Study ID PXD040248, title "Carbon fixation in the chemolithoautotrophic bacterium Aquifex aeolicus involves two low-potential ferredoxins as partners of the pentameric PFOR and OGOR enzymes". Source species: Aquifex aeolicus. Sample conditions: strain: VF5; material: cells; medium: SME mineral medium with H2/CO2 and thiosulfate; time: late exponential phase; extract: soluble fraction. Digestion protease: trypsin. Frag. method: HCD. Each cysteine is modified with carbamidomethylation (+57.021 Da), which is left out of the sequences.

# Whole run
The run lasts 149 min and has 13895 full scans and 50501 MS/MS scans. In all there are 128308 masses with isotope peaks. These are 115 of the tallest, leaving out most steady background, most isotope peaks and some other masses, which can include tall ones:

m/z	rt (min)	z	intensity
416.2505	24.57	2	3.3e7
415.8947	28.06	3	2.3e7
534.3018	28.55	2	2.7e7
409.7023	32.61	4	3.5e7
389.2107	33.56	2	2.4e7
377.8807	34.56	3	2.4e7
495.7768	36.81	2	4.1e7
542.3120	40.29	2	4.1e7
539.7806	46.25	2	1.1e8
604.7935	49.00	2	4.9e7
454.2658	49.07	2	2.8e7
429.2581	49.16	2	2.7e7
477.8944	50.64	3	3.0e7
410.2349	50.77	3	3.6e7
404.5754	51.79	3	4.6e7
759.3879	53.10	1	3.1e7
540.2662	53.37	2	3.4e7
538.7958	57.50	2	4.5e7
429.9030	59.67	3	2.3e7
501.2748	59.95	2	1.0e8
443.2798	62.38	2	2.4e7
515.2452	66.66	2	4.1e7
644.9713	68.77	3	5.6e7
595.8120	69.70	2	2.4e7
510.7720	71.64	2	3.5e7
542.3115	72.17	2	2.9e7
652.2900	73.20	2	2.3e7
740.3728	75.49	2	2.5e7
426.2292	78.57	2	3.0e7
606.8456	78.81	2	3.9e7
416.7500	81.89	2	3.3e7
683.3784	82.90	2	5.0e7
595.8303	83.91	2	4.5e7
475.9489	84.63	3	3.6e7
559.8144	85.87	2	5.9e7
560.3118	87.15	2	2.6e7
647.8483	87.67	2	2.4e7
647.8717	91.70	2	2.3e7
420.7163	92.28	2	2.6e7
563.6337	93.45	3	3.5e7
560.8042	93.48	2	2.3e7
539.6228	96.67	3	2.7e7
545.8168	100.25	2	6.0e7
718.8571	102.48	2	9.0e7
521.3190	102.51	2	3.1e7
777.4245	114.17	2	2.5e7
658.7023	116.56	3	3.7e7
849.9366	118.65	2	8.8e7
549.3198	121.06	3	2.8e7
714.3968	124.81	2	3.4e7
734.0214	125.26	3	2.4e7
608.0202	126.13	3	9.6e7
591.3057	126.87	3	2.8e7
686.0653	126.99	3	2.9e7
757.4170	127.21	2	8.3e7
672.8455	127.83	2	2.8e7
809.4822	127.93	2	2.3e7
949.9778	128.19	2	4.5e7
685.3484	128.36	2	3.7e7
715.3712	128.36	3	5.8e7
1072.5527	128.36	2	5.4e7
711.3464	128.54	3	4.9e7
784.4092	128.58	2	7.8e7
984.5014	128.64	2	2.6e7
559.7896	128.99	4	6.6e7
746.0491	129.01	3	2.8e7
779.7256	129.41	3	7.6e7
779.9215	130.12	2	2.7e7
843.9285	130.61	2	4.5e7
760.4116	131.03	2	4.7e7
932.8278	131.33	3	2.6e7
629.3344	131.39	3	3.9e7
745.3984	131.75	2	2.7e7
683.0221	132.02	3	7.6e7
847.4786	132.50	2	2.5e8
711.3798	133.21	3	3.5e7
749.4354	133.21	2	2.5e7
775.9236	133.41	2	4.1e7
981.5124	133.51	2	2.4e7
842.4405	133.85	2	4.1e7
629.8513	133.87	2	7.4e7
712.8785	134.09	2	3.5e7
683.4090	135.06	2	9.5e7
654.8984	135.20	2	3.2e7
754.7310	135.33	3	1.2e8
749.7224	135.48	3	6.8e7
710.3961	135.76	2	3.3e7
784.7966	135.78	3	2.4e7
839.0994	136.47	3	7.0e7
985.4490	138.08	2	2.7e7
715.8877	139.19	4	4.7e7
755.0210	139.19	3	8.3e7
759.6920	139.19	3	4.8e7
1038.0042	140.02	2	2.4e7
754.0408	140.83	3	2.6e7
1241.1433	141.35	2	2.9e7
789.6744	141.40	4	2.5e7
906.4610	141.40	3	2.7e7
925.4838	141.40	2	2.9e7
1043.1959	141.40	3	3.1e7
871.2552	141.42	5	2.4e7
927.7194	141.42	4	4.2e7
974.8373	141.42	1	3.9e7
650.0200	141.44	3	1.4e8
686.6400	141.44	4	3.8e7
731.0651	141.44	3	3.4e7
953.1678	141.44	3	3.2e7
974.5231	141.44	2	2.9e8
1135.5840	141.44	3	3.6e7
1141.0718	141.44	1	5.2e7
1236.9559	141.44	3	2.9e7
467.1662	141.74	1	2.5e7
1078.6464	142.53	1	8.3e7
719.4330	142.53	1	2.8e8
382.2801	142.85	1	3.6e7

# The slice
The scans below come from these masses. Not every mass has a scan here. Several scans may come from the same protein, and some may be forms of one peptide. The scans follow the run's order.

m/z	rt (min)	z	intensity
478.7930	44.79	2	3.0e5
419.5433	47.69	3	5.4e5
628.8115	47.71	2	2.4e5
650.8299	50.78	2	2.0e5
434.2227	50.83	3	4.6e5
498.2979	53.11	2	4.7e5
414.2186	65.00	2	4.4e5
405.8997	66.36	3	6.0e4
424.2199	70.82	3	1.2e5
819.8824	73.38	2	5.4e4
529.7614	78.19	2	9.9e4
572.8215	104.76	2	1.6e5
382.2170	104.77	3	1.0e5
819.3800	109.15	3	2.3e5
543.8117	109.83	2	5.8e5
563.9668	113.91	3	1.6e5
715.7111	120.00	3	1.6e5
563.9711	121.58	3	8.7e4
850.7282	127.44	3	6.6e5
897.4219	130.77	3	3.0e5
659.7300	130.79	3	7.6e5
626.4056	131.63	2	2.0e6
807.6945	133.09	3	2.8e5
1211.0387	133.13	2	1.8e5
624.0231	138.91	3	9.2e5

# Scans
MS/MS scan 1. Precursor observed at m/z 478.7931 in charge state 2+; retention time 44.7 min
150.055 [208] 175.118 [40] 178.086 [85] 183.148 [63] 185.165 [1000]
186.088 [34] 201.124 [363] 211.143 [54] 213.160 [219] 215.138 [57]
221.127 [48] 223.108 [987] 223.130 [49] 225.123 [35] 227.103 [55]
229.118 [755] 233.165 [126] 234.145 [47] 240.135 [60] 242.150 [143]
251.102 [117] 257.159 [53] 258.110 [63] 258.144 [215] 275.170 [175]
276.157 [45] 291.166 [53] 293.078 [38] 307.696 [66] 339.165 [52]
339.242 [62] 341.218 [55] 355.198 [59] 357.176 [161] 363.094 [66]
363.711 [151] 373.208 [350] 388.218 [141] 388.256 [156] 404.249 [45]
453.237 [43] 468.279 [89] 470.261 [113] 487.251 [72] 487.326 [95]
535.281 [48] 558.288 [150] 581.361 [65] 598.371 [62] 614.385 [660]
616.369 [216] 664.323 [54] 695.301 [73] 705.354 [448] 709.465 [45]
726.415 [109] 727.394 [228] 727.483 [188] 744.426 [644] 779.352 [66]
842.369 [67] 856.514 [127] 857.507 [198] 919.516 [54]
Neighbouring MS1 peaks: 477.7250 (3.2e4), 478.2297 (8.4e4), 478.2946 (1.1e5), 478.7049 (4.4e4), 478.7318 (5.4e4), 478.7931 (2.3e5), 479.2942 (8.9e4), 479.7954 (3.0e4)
Shortlist:
1. VIQEVIQK | 99%
From: RNA polymerase sigma factor RpoS (rpoS, O67437)
Fragment ions: 275.170: y2 +QK | 388.256: y3 +I | 487.326: y4 +V | 616.369: y5 +E | 744.426: y6 +Q | 857.507: y7 +I | 213.160: b2 +VI | 341.218: b3 +Q | 470.261: b4 +E | 257.159: y2-H2O | 258.144: y2-NH3 | 726.415: y6-H2O | 727.394: y6-NH3 | 363.711: y6-H2O^2 | 453.237: b4-NH3 | 185.165: a2 | 339.165: int(QEV-H2O) | 357.176: int(QEV)
Further peaks fit a co-eluting peptide: SYFANPEK (2+, m/z 478.23): 251.102: b2 | 276.157: y2 | 373.208: y3 | 487.251: y4 | 558.288: y5 | 705.354: y6

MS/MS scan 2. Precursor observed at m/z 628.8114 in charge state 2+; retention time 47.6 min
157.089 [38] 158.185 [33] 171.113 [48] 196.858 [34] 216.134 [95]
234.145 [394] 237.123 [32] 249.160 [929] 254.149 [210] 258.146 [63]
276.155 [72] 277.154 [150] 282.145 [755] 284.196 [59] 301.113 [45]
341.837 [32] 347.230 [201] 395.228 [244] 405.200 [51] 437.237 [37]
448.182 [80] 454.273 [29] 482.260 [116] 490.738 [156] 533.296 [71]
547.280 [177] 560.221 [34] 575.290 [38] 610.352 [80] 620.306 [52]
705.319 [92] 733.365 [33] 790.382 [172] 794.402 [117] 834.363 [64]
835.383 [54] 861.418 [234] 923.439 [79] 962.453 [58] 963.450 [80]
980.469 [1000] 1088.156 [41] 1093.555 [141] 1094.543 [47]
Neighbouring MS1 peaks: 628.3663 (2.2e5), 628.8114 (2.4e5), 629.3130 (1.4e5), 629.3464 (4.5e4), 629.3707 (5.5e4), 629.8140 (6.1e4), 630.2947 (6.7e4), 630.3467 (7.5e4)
Shortlist:
1. YLGENFKEEK | 99%
From: NADH dehydrogenase I chain G (nuoG, O66748)
Fragment ions: 276.155: y2 +EK | 405.200: y3 +E | 533.296: y4 +K | 794.402: y6 +NF | 923.439: y7 +E | 980.469: y8 +G | 490.738: y8^2 | 1093.555: y9 +L | 547.280: y9^2 | 277.154: b2 +YL | 258.146: y2-H2O | 962.453: y8-H2O | 963.450: b8-H2O | 249.160: a2 | 171.113: int(LG) | 301.113: int(GEN) | 448.182: int(GENF)

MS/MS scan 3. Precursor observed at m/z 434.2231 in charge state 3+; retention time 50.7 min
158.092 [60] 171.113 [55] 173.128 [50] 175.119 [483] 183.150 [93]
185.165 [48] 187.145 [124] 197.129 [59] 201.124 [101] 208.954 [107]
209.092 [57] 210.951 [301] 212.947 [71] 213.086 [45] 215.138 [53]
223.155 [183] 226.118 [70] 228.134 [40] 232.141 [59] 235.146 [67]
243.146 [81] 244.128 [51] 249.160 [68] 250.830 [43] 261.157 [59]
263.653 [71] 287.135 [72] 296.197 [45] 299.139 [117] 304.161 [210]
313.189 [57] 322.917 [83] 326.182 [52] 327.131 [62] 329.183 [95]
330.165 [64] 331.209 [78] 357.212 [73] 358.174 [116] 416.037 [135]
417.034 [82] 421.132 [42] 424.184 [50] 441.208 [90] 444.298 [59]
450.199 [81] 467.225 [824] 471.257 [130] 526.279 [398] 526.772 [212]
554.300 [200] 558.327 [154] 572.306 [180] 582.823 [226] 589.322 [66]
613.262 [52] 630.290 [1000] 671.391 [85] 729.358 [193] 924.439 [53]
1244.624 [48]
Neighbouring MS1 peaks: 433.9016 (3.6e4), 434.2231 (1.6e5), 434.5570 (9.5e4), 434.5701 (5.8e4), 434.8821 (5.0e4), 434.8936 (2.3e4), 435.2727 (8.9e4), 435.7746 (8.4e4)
Shortlist:
1. NKDITVYYER | 99%
From: NADH dehydrogenase I chain G (nuoG, O66748)
Fragment ions: 175.119: y1 +R | 304.161: y2 +E | 467.225: y3 +Y | 630.290: y4 +Y | 729.358: y5 +V | 243.146: b2 +NK | 358.174: b3 +D | 471.257: b4 +I | 572.306: b5 +T | 158.092: y1-NH3 | 287.135: y2-NH3 | 450.199: y3-NH3 | 613.262: y4-NH3 | 226.118: b2-NH3 | 173.128: int(TV-CO) | 187.145: int(IT-CO) | 197.129: int(IT-H2O) | 201.124: int(TV) | 215.138: int(IT) | 244.128: int(KD) | 330.165: int(DIT) | 357.212: int(KDI)

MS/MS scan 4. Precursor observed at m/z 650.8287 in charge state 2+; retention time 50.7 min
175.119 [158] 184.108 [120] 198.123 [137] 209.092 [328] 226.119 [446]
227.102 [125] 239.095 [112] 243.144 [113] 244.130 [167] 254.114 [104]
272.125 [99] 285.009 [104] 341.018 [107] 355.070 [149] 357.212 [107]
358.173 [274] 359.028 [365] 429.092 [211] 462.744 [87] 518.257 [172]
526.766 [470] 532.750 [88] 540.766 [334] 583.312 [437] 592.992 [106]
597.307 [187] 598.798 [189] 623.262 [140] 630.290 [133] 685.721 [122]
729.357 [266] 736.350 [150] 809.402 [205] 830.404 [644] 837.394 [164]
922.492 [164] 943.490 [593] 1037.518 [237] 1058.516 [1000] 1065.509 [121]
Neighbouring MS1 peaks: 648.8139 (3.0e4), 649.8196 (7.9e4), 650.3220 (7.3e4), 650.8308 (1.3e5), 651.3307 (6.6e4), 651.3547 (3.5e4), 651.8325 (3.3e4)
Same neutral mass as scan 3, in a different charge state and at about the same time. Shared peaks include scan 3's b2, b3, y1, y4 and y5.
Shortlist:
1. NKDITVYYER | 99%
From: NADH dehydrogenase I chain G (nuoG, O66748)
Fragment ions: 175.119: y1 +R | 630.290: y4 +YYE | 729.357: y5 +V | 830.404: y6 +T | 943.490: y7 +I | 1058.516: y8 +D | 243.144: b2 +NK | 358.173: b3 +D | 226.119: b2-NH3 | 357.212: int(KDI)

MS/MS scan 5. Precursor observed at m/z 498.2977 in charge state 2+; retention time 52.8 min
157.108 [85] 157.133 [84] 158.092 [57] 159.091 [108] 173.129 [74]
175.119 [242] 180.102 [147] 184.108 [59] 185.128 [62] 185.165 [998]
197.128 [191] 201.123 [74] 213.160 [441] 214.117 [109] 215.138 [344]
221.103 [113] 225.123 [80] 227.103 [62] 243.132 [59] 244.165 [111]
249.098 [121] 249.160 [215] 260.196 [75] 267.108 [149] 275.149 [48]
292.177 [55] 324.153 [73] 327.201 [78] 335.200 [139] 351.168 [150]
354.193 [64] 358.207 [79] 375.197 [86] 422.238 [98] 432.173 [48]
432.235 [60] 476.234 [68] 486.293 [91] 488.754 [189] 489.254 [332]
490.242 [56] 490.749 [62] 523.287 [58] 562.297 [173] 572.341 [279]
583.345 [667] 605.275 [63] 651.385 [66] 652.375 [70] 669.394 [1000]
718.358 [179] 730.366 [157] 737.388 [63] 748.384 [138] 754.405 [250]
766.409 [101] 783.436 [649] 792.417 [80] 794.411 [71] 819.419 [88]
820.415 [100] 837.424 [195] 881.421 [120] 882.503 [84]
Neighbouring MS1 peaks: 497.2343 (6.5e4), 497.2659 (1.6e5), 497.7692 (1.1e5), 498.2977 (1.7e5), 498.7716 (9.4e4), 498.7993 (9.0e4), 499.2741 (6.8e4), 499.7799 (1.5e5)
Shortlist:
1. IVNPPNLTK | 99%
From: Uncharacterized protein aq_1525 (aq_1525, O67485)
Fragment ions: 572.341: y5 | 669.394: y6 +P | 335.200: y6^2 | 783.436: y7 +N | 882.503: y8 +V | 213.160: b2 +IV | 327.201: b3 +N | 651.385: y6-H2O | 766.409: y7-NH3 | 185.165: a2 | 422.238: int(PPNL) | 523.287: int(PPNLT)
Further peaks fit a co-eluting peptide: RYIEWAR (2+, m/z 497.27): 175.119: y1 | 432.235: y3 | 562.297: b4 | 819.419: b6 | 837.424: y6

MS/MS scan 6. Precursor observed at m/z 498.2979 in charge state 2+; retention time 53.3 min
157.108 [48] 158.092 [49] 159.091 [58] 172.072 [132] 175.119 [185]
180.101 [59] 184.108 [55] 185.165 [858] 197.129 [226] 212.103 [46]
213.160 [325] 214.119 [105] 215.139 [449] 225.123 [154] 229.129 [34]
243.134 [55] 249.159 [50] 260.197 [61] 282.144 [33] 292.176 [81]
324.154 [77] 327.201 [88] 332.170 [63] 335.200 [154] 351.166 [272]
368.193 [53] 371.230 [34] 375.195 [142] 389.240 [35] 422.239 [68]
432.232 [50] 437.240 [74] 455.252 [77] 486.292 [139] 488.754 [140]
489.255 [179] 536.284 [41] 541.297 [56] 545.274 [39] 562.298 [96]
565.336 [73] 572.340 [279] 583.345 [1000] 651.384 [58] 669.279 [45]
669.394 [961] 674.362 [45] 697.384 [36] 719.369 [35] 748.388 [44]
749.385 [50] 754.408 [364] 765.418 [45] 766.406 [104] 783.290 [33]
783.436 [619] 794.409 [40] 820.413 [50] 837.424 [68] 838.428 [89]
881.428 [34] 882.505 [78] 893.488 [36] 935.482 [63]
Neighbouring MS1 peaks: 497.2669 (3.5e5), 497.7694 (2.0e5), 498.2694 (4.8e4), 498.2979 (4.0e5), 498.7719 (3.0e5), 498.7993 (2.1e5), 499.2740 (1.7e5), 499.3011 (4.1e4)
Same precursor as scan 5 and at about the same time. Shared peaks include that scan's b2, b3, y5, y6, y6^2, y7 and y8.
Shortlist:
1. IVNPPNLTK | 98%
From: Uncharacterized protein aq_1525 (aq_1525, O67485)
Fragment ions: 572.340: y5 | 669.394: y6 +P | 335.200: y6^2 | 783.436: y7 +N | 882.505: y8 +V | 213.160: b2 +IV | 327.201: b3 +N | 651.384: y6-H2O | 766.406: y7-NH3 | 185.165: a2 | 422.239: int(PPNL)
Further peaks fit a co-eluting peptide: RYIEWAR (2+, m/z 497.27): 175.119: y1 | 432.232: y3 | 562.298: b4 | 674.362: y5 | 837.424: y6

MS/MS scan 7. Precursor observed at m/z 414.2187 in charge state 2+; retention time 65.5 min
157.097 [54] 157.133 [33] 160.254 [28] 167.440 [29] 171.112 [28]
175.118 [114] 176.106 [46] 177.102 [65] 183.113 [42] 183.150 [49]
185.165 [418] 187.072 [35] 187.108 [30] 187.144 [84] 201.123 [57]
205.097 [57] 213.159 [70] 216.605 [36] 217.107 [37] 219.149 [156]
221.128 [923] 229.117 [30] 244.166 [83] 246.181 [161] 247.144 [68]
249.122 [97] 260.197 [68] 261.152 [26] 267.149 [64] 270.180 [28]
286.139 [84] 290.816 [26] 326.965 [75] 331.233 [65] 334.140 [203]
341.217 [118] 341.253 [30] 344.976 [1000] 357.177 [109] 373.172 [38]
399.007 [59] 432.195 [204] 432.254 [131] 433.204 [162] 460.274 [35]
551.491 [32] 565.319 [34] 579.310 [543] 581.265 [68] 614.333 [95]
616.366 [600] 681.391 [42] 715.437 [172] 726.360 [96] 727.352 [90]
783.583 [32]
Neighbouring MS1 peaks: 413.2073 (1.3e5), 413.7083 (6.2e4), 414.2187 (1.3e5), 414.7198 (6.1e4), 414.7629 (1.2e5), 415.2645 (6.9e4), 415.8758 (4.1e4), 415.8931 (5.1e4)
Shortlist:
1. TFFGEVK | 70%
From: NADH dehydrogenase I chain G (nuoG, O66748), if the peptide is right
Fragment ions: 246.181: y2 +VK | 432.254: y4 +GE | 579.310: y5 +F | 249.122: b2 +TF | 221.128: a2 | 286.139: int(GEV) | 334.140: int(FGE)
Further peaks fit a co-eluting peptide: LVGVEALK (2+, m/z 414.76): 213.159: b2 | 260.197: y2 | 270.180: b3 | 331.233: y3 | 460.274: y4 | 616.366: y6 | 715.437: y7

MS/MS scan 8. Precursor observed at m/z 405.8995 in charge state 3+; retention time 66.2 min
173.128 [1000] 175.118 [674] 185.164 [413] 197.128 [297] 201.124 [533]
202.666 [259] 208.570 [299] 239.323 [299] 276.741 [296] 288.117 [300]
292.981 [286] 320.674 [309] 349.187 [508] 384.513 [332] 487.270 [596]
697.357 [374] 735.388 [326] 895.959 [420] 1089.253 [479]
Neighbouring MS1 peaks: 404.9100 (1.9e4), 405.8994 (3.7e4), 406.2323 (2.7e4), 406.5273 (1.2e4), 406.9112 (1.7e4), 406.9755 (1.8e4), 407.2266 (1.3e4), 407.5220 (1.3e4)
Shortlist: unknown

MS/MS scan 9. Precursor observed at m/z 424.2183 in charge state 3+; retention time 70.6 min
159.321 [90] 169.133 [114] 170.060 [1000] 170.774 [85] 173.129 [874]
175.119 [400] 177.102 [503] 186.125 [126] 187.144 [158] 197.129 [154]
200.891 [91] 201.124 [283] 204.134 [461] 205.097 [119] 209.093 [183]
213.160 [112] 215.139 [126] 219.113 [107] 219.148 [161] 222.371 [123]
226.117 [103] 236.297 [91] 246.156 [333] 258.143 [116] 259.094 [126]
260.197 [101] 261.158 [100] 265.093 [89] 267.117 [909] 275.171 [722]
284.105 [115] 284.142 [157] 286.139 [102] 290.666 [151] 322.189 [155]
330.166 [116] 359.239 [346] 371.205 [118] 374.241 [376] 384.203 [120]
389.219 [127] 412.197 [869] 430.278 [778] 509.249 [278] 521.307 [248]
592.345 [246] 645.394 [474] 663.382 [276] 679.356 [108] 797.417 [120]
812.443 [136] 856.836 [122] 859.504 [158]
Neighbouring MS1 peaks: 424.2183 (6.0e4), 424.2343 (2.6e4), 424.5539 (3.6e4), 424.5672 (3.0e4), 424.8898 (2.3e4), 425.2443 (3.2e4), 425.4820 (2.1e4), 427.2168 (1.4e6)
Shortlist: none found

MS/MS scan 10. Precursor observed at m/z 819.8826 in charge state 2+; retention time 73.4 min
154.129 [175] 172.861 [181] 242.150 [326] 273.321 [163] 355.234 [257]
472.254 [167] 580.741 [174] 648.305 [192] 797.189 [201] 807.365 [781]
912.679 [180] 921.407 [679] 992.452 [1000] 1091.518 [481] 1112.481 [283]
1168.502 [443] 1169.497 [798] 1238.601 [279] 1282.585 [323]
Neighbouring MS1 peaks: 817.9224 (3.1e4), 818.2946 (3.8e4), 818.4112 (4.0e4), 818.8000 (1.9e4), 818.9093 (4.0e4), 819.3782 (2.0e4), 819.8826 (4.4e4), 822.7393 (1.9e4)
Shortlist: unknown

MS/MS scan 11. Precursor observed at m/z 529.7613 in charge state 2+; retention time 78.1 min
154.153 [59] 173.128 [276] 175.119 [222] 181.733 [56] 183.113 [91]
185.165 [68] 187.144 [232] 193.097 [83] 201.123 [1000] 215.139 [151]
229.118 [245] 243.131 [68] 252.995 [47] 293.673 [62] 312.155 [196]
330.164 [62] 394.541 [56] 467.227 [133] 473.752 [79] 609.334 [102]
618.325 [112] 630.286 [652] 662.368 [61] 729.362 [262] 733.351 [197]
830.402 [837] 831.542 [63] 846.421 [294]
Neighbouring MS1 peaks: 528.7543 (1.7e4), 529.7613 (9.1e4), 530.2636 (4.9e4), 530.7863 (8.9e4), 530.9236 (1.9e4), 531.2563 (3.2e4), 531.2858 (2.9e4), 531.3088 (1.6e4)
Against scan 4, this peptide measures about 242.13 Da lighter. The peaks in common include that scan's y1, y4, y5 and y6.
Shortlist:
1. DITVYYER | 99%
From: NADH dehydrogenase I chain G (nuoG, O66748)
Fragment ions: 175.119: y1 +R | 467.227: y3 +YE | 630.286: y4 +Y | 729.362: y5 +V | 830.402: y6 +T | 229.118: b2 +DI | 330.164: b3 +T | 312.155: b3-H2O | 201.123: a2 | 187.144: int(IT-CO) | 215.139: int(IT)

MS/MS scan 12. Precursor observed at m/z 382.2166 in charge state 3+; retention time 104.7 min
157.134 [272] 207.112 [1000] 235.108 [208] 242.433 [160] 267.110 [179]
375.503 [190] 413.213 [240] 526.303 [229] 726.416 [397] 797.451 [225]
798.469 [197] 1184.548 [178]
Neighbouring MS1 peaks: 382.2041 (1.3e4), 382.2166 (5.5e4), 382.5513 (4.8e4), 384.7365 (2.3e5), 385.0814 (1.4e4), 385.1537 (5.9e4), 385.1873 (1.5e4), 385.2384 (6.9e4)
Shortlist:
1. SFLASILHEK | 99%
From: gluconokinase (aq_1484, O67460)
Fragment ions: 413.213: y3 +HEK | 207.112: y3^2 | 526.303: y4 +L | 726.416: y6 +SI | 797.451: y7 +A | 235.108: b2 +SF | 267.110: int(HE)

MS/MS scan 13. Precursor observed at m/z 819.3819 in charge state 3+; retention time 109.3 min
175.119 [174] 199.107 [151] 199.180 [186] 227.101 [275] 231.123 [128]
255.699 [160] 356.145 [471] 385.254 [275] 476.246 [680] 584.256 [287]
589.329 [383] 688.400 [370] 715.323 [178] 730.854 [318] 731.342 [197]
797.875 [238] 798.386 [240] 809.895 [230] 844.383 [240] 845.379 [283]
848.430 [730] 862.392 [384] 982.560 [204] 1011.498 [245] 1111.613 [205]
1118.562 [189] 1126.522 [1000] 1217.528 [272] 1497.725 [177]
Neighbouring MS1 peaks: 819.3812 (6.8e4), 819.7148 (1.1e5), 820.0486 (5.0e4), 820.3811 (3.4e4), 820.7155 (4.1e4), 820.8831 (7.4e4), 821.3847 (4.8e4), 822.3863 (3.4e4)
Shortlist:
1. QKEEFEAPEEIDYCVINTNK | 90%
From: gluconokinase (aq_1484, O67460)
Fragment ions: 476.246: y4 | 589.329: y5 +I | 688.400: y6 +V | 848.430: y7 +C | 1011.498: y8 +Y | 1126.522: y9 +D | 797.875: y13^2 | 862.392: b7 | 1217.528: b10 +PEE | 844.383: b7-H2O | 845.379: b7-NH3 | 199.107: int(PE-CO) | 227.101: int(PE) | 356.145: int(PEE) | 584.256: int(PEEID)

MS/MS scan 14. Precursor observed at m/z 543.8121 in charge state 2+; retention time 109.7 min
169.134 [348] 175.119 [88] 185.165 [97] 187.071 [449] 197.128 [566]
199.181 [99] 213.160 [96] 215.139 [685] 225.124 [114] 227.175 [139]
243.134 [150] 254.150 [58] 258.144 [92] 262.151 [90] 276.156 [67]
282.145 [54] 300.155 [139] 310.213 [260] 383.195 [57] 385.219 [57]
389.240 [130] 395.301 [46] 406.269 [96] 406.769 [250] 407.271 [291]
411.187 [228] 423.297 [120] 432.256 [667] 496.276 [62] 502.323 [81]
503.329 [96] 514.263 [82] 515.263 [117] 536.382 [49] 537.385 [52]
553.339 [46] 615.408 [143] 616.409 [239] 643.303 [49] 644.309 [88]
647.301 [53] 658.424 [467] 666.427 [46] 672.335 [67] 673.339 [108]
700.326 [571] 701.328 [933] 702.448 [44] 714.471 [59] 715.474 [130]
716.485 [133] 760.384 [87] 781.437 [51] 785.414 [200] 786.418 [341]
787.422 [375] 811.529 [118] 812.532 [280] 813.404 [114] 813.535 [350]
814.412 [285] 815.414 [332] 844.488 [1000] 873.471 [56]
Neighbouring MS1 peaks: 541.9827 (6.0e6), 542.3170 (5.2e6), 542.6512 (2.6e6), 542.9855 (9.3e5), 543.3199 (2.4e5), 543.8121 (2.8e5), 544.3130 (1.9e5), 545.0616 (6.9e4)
Shortlist:
1. EIGEILGLSR | 95%
From: RNA polymerase sigma factor RpoS (rpoS, O67437)
Fragment ions: 175.119: y1 +R | 262.151: y2 +S | 432.256: y4 +GL | 658.424: y6 +IL | 844.488: y8 +GE | 243.134: b2 +EI | 300.155: b3 +G | 225.124: b2-H2O | 282.145: b3-H2O | 411.187: b4-H2O | 215.139: a2 | 258.144: int(GLS)

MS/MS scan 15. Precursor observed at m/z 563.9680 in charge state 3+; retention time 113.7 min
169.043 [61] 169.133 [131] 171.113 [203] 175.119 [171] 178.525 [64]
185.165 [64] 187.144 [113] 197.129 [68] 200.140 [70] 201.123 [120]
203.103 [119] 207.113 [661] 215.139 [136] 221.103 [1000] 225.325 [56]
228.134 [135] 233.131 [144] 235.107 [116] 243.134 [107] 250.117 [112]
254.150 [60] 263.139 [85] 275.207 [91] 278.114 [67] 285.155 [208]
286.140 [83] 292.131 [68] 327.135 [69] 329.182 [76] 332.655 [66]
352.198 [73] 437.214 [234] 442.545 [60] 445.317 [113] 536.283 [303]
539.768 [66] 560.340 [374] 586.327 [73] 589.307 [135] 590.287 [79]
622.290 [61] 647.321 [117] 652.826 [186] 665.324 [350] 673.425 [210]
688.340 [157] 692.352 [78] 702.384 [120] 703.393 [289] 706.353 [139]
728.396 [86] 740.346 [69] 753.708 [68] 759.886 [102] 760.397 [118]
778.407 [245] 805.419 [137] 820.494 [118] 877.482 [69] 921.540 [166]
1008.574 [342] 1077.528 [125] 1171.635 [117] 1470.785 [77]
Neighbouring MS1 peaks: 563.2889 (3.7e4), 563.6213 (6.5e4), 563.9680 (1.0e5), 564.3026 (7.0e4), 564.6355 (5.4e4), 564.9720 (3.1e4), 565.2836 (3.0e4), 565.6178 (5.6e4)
Shortlist:
1. AYGLNYSTFIN[Deamidated]GLKK | 99%
From: Large ribosomal subunit protein bL20 (rplT, O67086)
Fragment ions: 275.207: y2 +KK | 445.317: y4 +GL | 560.340: y5 +N[Deamidated] | 673.425: y6 +I | 820.494: y7 +F | 921.540: y8 +T | 1008.574: y9 +S | 1171.635: y10 +Y | 586.327: y10^2 | 728.396: y13^2 +GLN | 235.107: b2 +AY | 292.131: b3 +G | 207.113: a2 | 285.155: int(GLN) | 286.140: int(IN[Deamidated]G)

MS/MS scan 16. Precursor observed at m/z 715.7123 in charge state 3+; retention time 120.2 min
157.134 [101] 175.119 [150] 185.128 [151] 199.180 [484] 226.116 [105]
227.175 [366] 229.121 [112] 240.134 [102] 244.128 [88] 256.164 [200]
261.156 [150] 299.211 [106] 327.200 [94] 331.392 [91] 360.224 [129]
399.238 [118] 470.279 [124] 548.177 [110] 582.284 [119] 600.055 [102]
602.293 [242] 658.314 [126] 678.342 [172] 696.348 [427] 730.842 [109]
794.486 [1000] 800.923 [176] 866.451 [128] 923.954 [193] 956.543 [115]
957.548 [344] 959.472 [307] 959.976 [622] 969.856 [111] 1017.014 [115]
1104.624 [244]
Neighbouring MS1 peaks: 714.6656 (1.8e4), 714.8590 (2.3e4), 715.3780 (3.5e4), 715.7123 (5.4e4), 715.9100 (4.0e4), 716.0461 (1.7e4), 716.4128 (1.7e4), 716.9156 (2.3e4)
Shortlist:
1. ILADMAVRDPQAFEQVVNK with an M+1 precursor | 90%
From: Large ribosomal subunit protein bL20 (rplT, O67086)
Fragment ions: 261.156: y2 +NK | 360.224: y3 +V | 800.923: y14^2 | 866.451: y15^2 +M | 923.954: y16^2 +D | 959.472: y17^2 +A | 227.175: b2 +IL | 244.128: y2-NH3 | 199.180: a2 | 327.200: int(QVV) | 959.976: y17^2 13C

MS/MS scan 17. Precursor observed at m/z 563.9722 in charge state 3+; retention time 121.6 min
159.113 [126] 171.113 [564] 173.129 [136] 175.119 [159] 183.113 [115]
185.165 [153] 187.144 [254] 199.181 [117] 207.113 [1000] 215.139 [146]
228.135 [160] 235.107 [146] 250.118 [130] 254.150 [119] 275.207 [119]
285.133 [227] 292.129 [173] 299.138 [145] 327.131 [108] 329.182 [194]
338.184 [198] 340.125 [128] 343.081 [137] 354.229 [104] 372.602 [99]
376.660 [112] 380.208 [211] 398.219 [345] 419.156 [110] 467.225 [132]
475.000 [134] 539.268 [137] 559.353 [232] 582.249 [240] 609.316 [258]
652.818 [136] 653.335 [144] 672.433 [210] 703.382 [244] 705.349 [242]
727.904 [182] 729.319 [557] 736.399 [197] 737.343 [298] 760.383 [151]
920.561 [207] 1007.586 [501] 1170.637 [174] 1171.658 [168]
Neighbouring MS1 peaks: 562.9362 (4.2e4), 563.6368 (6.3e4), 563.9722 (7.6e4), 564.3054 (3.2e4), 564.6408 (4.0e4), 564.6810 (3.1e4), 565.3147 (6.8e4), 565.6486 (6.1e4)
Shortlist:
1. AYGLNYSTFINGLKK with an M+1 precursor | 99%
From: Large ribosomal subunit protein bL20 (rplT, O67086)
Fragment ions: 275.207: y2 +KK | 559.353: y5 +NGL | 672.433: y6 +I | 920.561: y8 +TF | 1007.586: y9 +S | 1170.637: y10 +Y | 727.904: y13^2 +GLN | 235.107: b2 +AY | 292.129: b3 +G | 207.113: a2

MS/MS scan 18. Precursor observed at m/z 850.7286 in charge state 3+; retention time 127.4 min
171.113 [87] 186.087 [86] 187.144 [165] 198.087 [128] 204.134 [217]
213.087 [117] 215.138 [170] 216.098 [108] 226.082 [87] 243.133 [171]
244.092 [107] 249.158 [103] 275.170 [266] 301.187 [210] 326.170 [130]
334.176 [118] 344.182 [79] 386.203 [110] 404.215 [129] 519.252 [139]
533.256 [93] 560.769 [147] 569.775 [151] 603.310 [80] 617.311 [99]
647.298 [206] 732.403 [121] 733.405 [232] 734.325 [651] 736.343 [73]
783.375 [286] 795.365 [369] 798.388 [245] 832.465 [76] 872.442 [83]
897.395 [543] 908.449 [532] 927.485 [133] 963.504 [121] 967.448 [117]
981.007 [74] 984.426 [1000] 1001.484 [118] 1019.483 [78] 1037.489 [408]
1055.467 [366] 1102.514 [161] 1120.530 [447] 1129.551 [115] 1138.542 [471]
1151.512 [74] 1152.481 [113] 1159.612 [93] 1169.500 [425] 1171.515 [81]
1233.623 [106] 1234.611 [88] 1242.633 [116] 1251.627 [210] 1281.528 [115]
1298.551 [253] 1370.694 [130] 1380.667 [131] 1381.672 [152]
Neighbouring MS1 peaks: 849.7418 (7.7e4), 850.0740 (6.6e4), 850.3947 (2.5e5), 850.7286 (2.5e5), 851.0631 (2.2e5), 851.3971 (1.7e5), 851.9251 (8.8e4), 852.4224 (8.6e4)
Shortlist:
1. KFNEEFIETLENASYSNEEAGK with an M+1 precursor | 99%
From: Uncharacterized protein aq_1525 (aq_1525, O67485)
Fragment ions: 204.134: y2 +GK | 275.170: y3 +A | 404.215: y4 +E | 533.256: y5 +E | 647.298: y6 +N | 734.325: y7 +S | 897.395: y8 +Y | 984.426: y9 +S | 1055.467: y10 +A | 1169.500: y11 +N | 1298.551: y12 +E | 519.252: b4 | 795.365: b6 +EF | 908.449: b7 +I | 1037.489: b8 +E | 1138.542: b9 +T | 569.775: b9^2 | 1251.627: b10 +L | 1380.667: b11 +E | 783.375: b13^2 +NA | 386.203: y4-H2O | 1152.481: y11-NH3 | 1281.528: y12-NH3 | 1019.483: b8-H2O | 1120.530: b9-H2O | 560.769: b9-H2O^2 | 1233.623: b10-H2O | 1234.611: b10-NH3 | 617.311: b10-H2O^2 | 186.087: int(NA) | 187.144: int(TL-CO) | 215.138: int(TL) | 216.098: int(NE-CO) | 226.082: int(NE-H2O) | 243.133: int(IE) | 244.092: int(NE) | 326.170: int(IET-H2O) | 344.182: int(IET) | 1381.672: b11 13C

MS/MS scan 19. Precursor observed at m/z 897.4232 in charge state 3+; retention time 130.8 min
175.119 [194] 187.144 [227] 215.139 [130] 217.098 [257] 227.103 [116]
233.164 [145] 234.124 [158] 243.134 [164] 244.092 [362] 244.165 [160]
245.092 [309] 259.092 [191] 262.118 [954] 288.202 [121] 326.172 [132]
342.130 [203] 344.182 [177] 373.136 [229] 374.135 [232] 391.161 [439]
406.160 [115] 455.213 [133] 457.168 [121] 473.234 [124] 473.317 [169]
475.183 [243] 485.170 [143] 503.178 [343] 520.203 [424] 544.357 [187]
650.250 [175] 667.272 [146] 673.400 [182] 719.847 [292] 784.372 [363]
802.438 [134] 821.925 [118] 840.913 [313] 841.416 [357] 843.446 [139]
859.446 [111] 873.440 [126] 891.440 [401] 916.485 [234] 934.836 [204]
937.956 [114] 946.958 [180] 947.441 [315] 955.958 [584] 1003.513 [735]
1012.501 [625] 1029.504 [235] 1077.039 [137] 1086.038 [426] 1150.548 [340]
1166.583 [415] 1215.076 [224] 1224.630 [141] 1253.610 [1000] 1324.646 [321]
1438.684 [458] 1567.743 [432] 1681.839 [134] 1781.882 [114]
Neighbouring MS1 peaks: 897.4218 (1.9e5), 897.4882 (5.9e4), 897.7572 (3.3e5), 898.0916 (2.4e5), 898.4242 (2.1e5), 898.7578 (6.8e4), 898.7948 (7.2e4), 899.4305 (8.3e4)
Shortlist:
1. FNEEFIETLENASYSNEEAGKLR | 99%
From: Uncharacterized protein aq_1525 (aq_1525, O67485)
Fragment ions: 175.119: y1 +R | 288.202: y2 +L | 473.317: y4 +GK | 544.357: y5 +A | 673.400: y6 +E | 802.438: y7 +E | 916.485: y8 +N | 1003.513: y9 +S | 1166.583: y10 +Y | 1253.610: y11 +S | 1324.646: y12 +A | 1438.684: y13 +N | 719.847: y13^2 | 1567.743: y14 +E | 784.372: y14^2 | 840.913: y15^2 +L | 1781.882: y16 +T | 891.440: y16^2 | 955.958: y17^2 +E | 1012.501: y18^2 +I | 1086.038: y19^2 +F | 1150.548: y20^2 +E | 1215.076: y21^2 +E | 262.118: b2 +FN | 391.161: b3 +E | 520.203: b4 +E | 667.272: b5 +F | 946.958: y17-H2O^2 | 947.441: y17-NH3^2 | 1077.039: y19-H2O^2 | 245.092: b2-NH3 | 374.135: b3-NH3 | 503.178: b4-NH3 | 650.250: b5-NH3 | 234.124: a2 | 187.144: int(TL-CO) | 215.139: int(TL) | 243.134: int(IE) | 244.092: int(NE) | 259.092: int(EE) | 326.172: int(IET-H2O) | 344.182: int(IET) | 373.136: int(NEE) | 406.160: int(EEF) | 841.416: y15^2 13C

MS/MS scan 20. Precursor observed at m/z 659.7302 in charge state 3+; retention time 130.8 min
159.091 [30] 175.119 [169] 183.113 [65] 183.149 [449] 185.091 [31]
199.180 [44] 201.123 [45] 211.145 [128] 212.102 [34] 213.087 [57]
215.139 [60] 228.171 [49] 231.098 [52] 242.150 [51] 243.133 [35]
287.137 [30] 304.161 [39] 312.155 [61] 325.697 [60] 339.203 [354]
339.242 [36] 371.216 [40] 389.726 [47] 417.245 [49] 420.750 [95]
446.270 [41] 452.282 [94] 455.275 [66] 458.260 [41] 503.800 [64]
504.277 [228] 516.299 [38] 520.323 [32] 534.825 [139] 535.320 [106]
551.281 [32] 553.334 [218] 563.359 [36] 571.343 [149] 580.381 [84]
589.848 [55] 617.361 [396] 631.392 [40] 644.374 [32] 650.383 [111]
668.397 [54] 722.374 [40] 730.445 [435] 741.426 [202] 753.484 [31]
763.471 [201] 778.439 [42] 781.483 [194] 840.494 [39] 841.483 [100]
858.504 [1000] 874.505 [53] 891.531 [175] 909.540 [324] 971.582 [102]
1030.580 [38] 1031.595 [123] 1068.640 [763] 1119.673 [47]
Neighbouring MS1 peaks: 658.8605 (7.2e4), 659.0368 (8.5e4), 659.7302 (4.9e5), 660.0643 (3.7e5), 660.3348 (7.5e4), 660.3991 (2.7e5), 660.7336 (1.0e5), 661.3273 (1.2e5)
Shortlist:
1. ETVKLPIQPIQIISIER | 99%
From: Uncharacterized protein aq_1525 (aq_1525, O67485)
Fragment ions: 175.119: y1 +R | 304.161: y2 +E | 417.245: y3 +I | 504.277: y4 +S | 617.361: y5 +I | 730.445: y6 +I | 858.504: y7 +Q | 971.582: y8 +I | 1068.640: y9 +P | 534.825: y9^2 | 231.098: b2 +ET | 458.260: b4 +VK | 571.343: b5 +L | 668.397: b6 +P | 781.483: b7 +I | 909.540: b8 +Q | 455.275: b8^2 | 503.800: b9^2 +P | 1119.673: b10 +I | 287.137: y2-NH3 | 840.494: y7-H2O | 841.483: y7-NH3 | 420.750: y7-H2O^2 | 589.848: y10-H2O^2 | 213.087: b2-H2O | 312.155: b3-H2O | 553.334: b5-H2O | 650.383: b6-H2O | 325.697: b6-H2O^2 | 763.471: b7-H2O | 891.531: b8-H2O | 446.270: b8-H2O^2 | 753.484: a7 | 183.113: int(TV-H2O) | 183.149: int(LP-CO) | 201.123: int(TV) | 211.145: int(LP) | 215.139: int(IE-CO) | 228.171: int(VK) | 242.150: int(IQ) | 243.133: int(IE) | 339.203: int(PIQ) | 339.242: int(KLP)

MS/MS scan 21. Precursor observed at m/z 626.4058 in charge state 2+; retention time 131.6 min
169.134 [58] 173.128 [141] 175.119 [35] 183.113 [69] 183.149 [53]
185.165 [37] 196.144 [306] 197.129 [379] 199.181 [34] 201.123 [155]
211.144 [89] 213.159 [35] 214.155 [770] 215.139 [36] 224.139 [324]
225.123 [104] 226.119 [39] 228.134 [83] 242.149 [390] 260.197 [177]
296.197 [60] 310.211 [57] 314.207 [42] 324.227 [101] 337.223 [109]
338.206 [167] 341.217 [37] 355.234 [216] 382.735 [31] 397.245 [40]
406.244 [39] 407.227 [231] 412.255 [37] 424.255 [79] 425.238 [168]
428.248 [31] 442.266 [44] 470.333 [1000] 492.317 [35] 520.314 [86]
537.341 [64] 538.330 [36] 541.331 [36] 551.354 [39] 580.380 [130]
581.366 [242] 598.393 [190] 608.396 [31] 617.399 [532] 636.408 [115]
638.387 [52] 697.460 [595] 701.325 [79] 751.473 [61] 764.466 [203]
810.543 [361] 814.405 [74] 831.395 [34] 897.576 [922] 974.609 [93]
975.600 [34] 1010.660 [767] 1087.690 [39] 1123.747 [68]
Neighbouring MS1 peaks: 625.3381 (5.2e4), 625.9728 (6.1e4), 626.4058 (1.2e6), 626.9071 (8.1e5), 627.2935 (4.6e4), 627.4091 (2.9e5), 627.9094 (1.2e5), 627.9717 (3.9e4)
Shortlist:
1. QLLSLVQPLLK | 99%
From: Uncharacterized protein aq_1525 (aq_1525, O67485)
Fragment ions: 260.197: y2 +LK | 470.333: y4 +PL | 598.393: y5 +Q | 697.460: y6 +V | 810.543: y7 +L | 897.576: y8 +S | 1010.660: y9 +L | 1123.747: y10 +L | 242.149: b2 +QL | 355.234: b3 +L | 442.266: b4 +S | 581.366: y5-NH3 | 224.139: b2-H2O | 225.123: b2-NH3 | 337.223: b3-H2O | 338.206: b3-NH3 | 424.255: b4-H2O | 425.238: b4-NH3 | 537.341: b5-H2O | 636.408: b6-H2O | 764.466: b7-H2O | 974.609: b9-H2O | 1087.690: b10-H2O | 214.155: a2 | 617.399: p-H2O^2 | 173.128: int(LS-CO) | 183.113: int(LS-H2O) | 183.149: int(PL-CO) | 185.165: int(LV-CO) | 201.123: int(LS) | 211.144: int(PL) | 213.159: int(LV) | 226.119: int(QP) | 228.134: int(VQ) | 296.197: int(LLS-H2O) | 314.207: int(LLS) | 324.227: int(PLL) | 341.217: int(LVQ) | 428.248: int(SLVQ)

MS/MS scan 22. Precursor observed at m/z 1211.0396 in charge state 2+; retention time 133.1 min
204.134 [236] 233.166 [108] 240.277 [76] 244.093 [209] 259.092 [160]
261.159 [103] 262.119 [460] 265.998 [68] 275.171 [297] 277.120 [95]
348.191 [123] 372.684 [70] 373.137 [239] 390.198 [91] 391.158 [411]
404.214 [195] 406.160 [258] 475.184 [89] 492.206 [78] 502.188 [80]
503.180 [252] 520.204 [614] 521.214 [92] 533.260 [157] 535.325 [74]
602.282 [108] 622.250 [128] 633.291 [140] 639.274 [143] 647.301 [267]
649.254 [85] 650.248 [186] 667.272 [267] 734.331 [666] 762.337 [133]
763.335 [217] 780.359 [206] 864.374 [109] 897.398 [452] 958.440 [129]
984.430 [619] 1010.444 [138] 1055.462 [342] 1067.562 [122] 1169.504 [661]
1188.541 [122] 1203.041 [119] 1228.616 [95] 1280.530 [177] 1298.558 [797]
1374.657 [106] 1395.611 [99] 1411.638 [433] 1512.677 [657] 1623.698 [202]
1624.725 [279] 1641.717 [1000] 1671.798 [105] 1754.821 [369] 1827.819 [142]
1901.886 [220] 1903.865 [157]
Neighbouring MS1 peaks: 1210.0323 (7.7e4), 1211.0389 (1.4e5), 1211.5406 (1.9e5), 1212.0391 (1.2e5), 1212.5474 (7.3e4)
Compared with scan 19, this peptide measures about 269.18 Da lighter. The peaks in common include that scan's b2, b3, b4 and b5. Shifted by that mass: that scan's y4 to 204.134 (y2 here), y5 to 275.171 (y3 here), y6 to 404.214 (y4 here), y7 to 533.260 (y5 here), y8 to 647.301 (y6 here).
Shortlist:
1. FNEEFIETLENASYSNEEAGK | 99%
From: Uncharacterized protein aq_1525 (aq_1525, O67485)
Fragment ions: 204.134: y2 +GK | 275.171: y3 +A | 404.214: y4 +E | 533.260: y5 +E | 647.301: y6 +N | 734.331: y7 +S | 897.398: y8 +Y | 984.430: y9 +S | 1055.462: y10 +A | 1169.504: y11 +N | 1298.558: y12 +E | 1411.638: y13 +L | 1512.677: y14 +T | 1641.717: y15 +E | 1754.821: y16 +I | 1901.886: y17 +F | 262.119: b2 +FN | 391.158: b3 +E | 520.204: b4 +E | 667.272: b5 +F | 780.359: b6 +I | 1010.444: b8 +ET | 1280.530: y12-H2O | 1623.698: y15-H2O | 1624.725: y15-NH3 | 502.188: b4-H2O | 503.180: b4-NH3 | 649.254: b5-H2O | 650.248: b5-NH3 | 762.337: b6-H2O | 763.335: b6-NH3 | 492.206: a4 | 639.274: a5 | 233.166: int(FI-CO) | 244.093: int(NE) | 259.092: int(EE) | 261.159: int(FI) | 277.120: int(EF) | 373.137: int(NEE) | 406.160: int(EEF)

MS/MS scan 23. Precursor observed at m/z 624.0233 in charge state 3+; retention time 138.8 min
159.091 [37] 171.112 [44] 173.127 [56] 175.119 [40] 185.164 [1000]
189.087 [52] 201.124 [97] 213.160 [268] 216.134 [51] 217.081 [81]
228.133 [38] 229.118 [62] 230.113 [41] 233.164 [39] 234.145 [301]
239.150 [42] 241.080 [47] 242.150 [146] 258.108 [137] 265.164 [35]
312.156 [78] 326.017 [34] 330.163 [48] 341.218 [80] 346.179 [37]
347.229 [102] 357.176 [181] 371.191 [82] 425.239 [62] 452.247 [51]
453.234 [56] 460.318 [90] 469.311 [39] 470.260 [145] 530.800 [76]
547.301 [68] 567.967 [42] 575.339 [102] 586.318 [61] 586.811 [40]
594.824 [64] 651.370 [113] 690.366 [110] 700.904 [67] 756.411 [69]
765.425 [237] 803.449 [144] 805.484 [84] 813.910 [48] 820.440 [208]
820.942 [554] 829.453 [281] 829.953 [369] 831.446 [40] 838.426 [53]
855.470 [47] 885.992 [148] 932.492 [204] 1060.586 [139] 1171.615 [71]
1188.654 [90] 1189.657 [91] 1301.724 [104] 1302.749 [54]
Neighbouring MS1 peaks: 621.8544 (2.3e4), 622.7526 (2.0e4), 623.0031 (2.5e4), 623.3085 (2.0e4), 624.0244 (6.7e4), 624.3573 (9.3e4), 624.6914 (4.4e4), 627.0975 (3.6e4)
Relative to scan 1, the neutral mass is about 913.48 Da heavier. Recurring here: scan 1's b2, b3 and b4. Shifted by that mass: that scan's y2 to 1188.654 (y10 here), y3 to 1301.724 (y11 here).
Shortlist:
1. VIQEVIQKEIDDLLSK | 99%
From: RNA polymerase sigma factor RpoS (rpoS, O67437)
Fragment ions: 234.145: y2 +SK | 347.229: y3 +L | 575.339: y5 +DL | 690.366: y6 +D | 803.449: y7 +I | 932.492: y8 +E | 1060.586: y9 +K | 530.800: y9^2 | 1188.654: y10 +Q | 594.824: y10^2 | 1301.724: y11 +I | 651.370: y11^2 | 700.904: y12^2 +V | 765.425: y13^2 +E | 829.453: y14^2 +Q | 885.992: y15^2 +I | 213.160: b2 +VI | 341.218: b3 +Q | 470.260: b4 +E | 216.134: y2-H2O | 1171.615: y10-NH3 | 586.318: y10-NH3^2 | 820.942: y14-NH3^2 | 452.247: b4-H2O | 453.234: b4-NH3 | 185.164: a2 | 173.127: int(LS-CO) | 201.124: int(LS) | 229.118: int(EV) | 230.113: int(QE-CO) | 242.150: int(IQ) | 258.108: int(QE) | 357.176: int(QEV) | 371.191: int(IQE) | 469.311: int(VIQK) | 829.953: y14^2 13C | 1189.657: y10 13C

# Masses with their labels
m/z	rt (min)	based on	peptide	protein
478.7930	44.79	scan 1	VIQEVIQK	rpoS
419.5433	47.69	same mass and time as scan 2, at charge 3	YLGENFKEEK	nuoG
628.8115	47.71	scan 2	YLGENFKEEK	nuoG
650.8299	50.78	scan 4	NKDITVYYER	nuoG
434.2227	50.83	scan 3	NKDITVYYER	nuoG
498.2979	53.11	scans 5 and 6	IVNPPNLTK	aq_1525
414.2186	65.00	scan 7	TFFGEVK (uncertain)	nuoG, if the peptide is right
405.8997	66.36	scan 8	not assigned	-
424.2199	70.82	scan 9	not assigned	-
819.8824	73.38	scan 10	not assigned	-
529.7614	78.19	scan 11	DITVYYER	nuoG
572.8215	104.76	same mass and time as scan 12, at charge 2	SFLASILHEK	gluconokinase (O67460)
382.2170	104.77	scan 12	SFLASILHEK	gluconokinase (O67460)
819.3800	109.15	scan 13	QKEEFEAPEEIDYCVINTNK	gluconokinase (O67460)
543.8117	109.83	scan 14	EIGEILGLSR	rpoS
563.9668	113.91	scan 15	AYGLNYSTFIN[Deamidated]GLKK	rplT
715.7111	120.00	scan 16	ILADMAVRDPQAFEQVVNK with an M+1 precursor	rplT
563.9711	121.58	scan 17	AYGLNYSTFINGLKK with an M+1 precursor	rplT
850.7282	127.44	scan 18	KFNEEFIETLENASYSNEEAGK with an M+1 precursor	aq_1525
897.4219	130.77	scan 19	FNEEFIETLENASYSNEEAGKLR	aq_1525
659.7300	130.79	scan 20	ETVKLPIQPIQIISIER	aq_1525
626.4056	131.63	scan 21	QLLSLVQPLLK	aq_1525
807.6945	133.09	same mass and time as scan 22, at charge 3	FNEEFIETLENASYSNEEAGK	aq_1525
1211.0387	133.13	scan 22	FNEEFIETLENASYSNEEAGK	aq_1525
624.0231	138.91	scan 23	VIQEVIQKEIDDLLSK	rpoS

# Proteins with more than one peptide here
- Scans 1, 14 and 23: 3 peptides of RNA polymerase sigma factor RpoS (rpoS, O67437). These scans cover residues 233-248 and 273-282 of its 310 residues.
- Scans 2, 3, 4 and 11: 3 peptides of NADH dehydrogenase I chain G (nuoG, O66748). These scans cover residues 573-582 and 621-630 of its 632 residues. Scan 7 may belong here too.
- Scans 5, 6, 18, 19, 20, 21 and 22: 6 peptides of Uncharacterized protein aq_1525 (aq_1525, O67485). These scans cover residues 18-34, 48-56, 112-135 and 173-183 of its 194 residues.
- Scans 12 and 13: 2 peptides of gluconokinase (aq_1484, O67460). These scans cover residues 16-25 and 139-158 of its 176 residues.
- Scans 15, 16 and 17: 2 peptides of Large ribosomal subunit protein bL20 (rplT, O67086). These scans cover residues 69-83 and 92-110 of its 118 residues.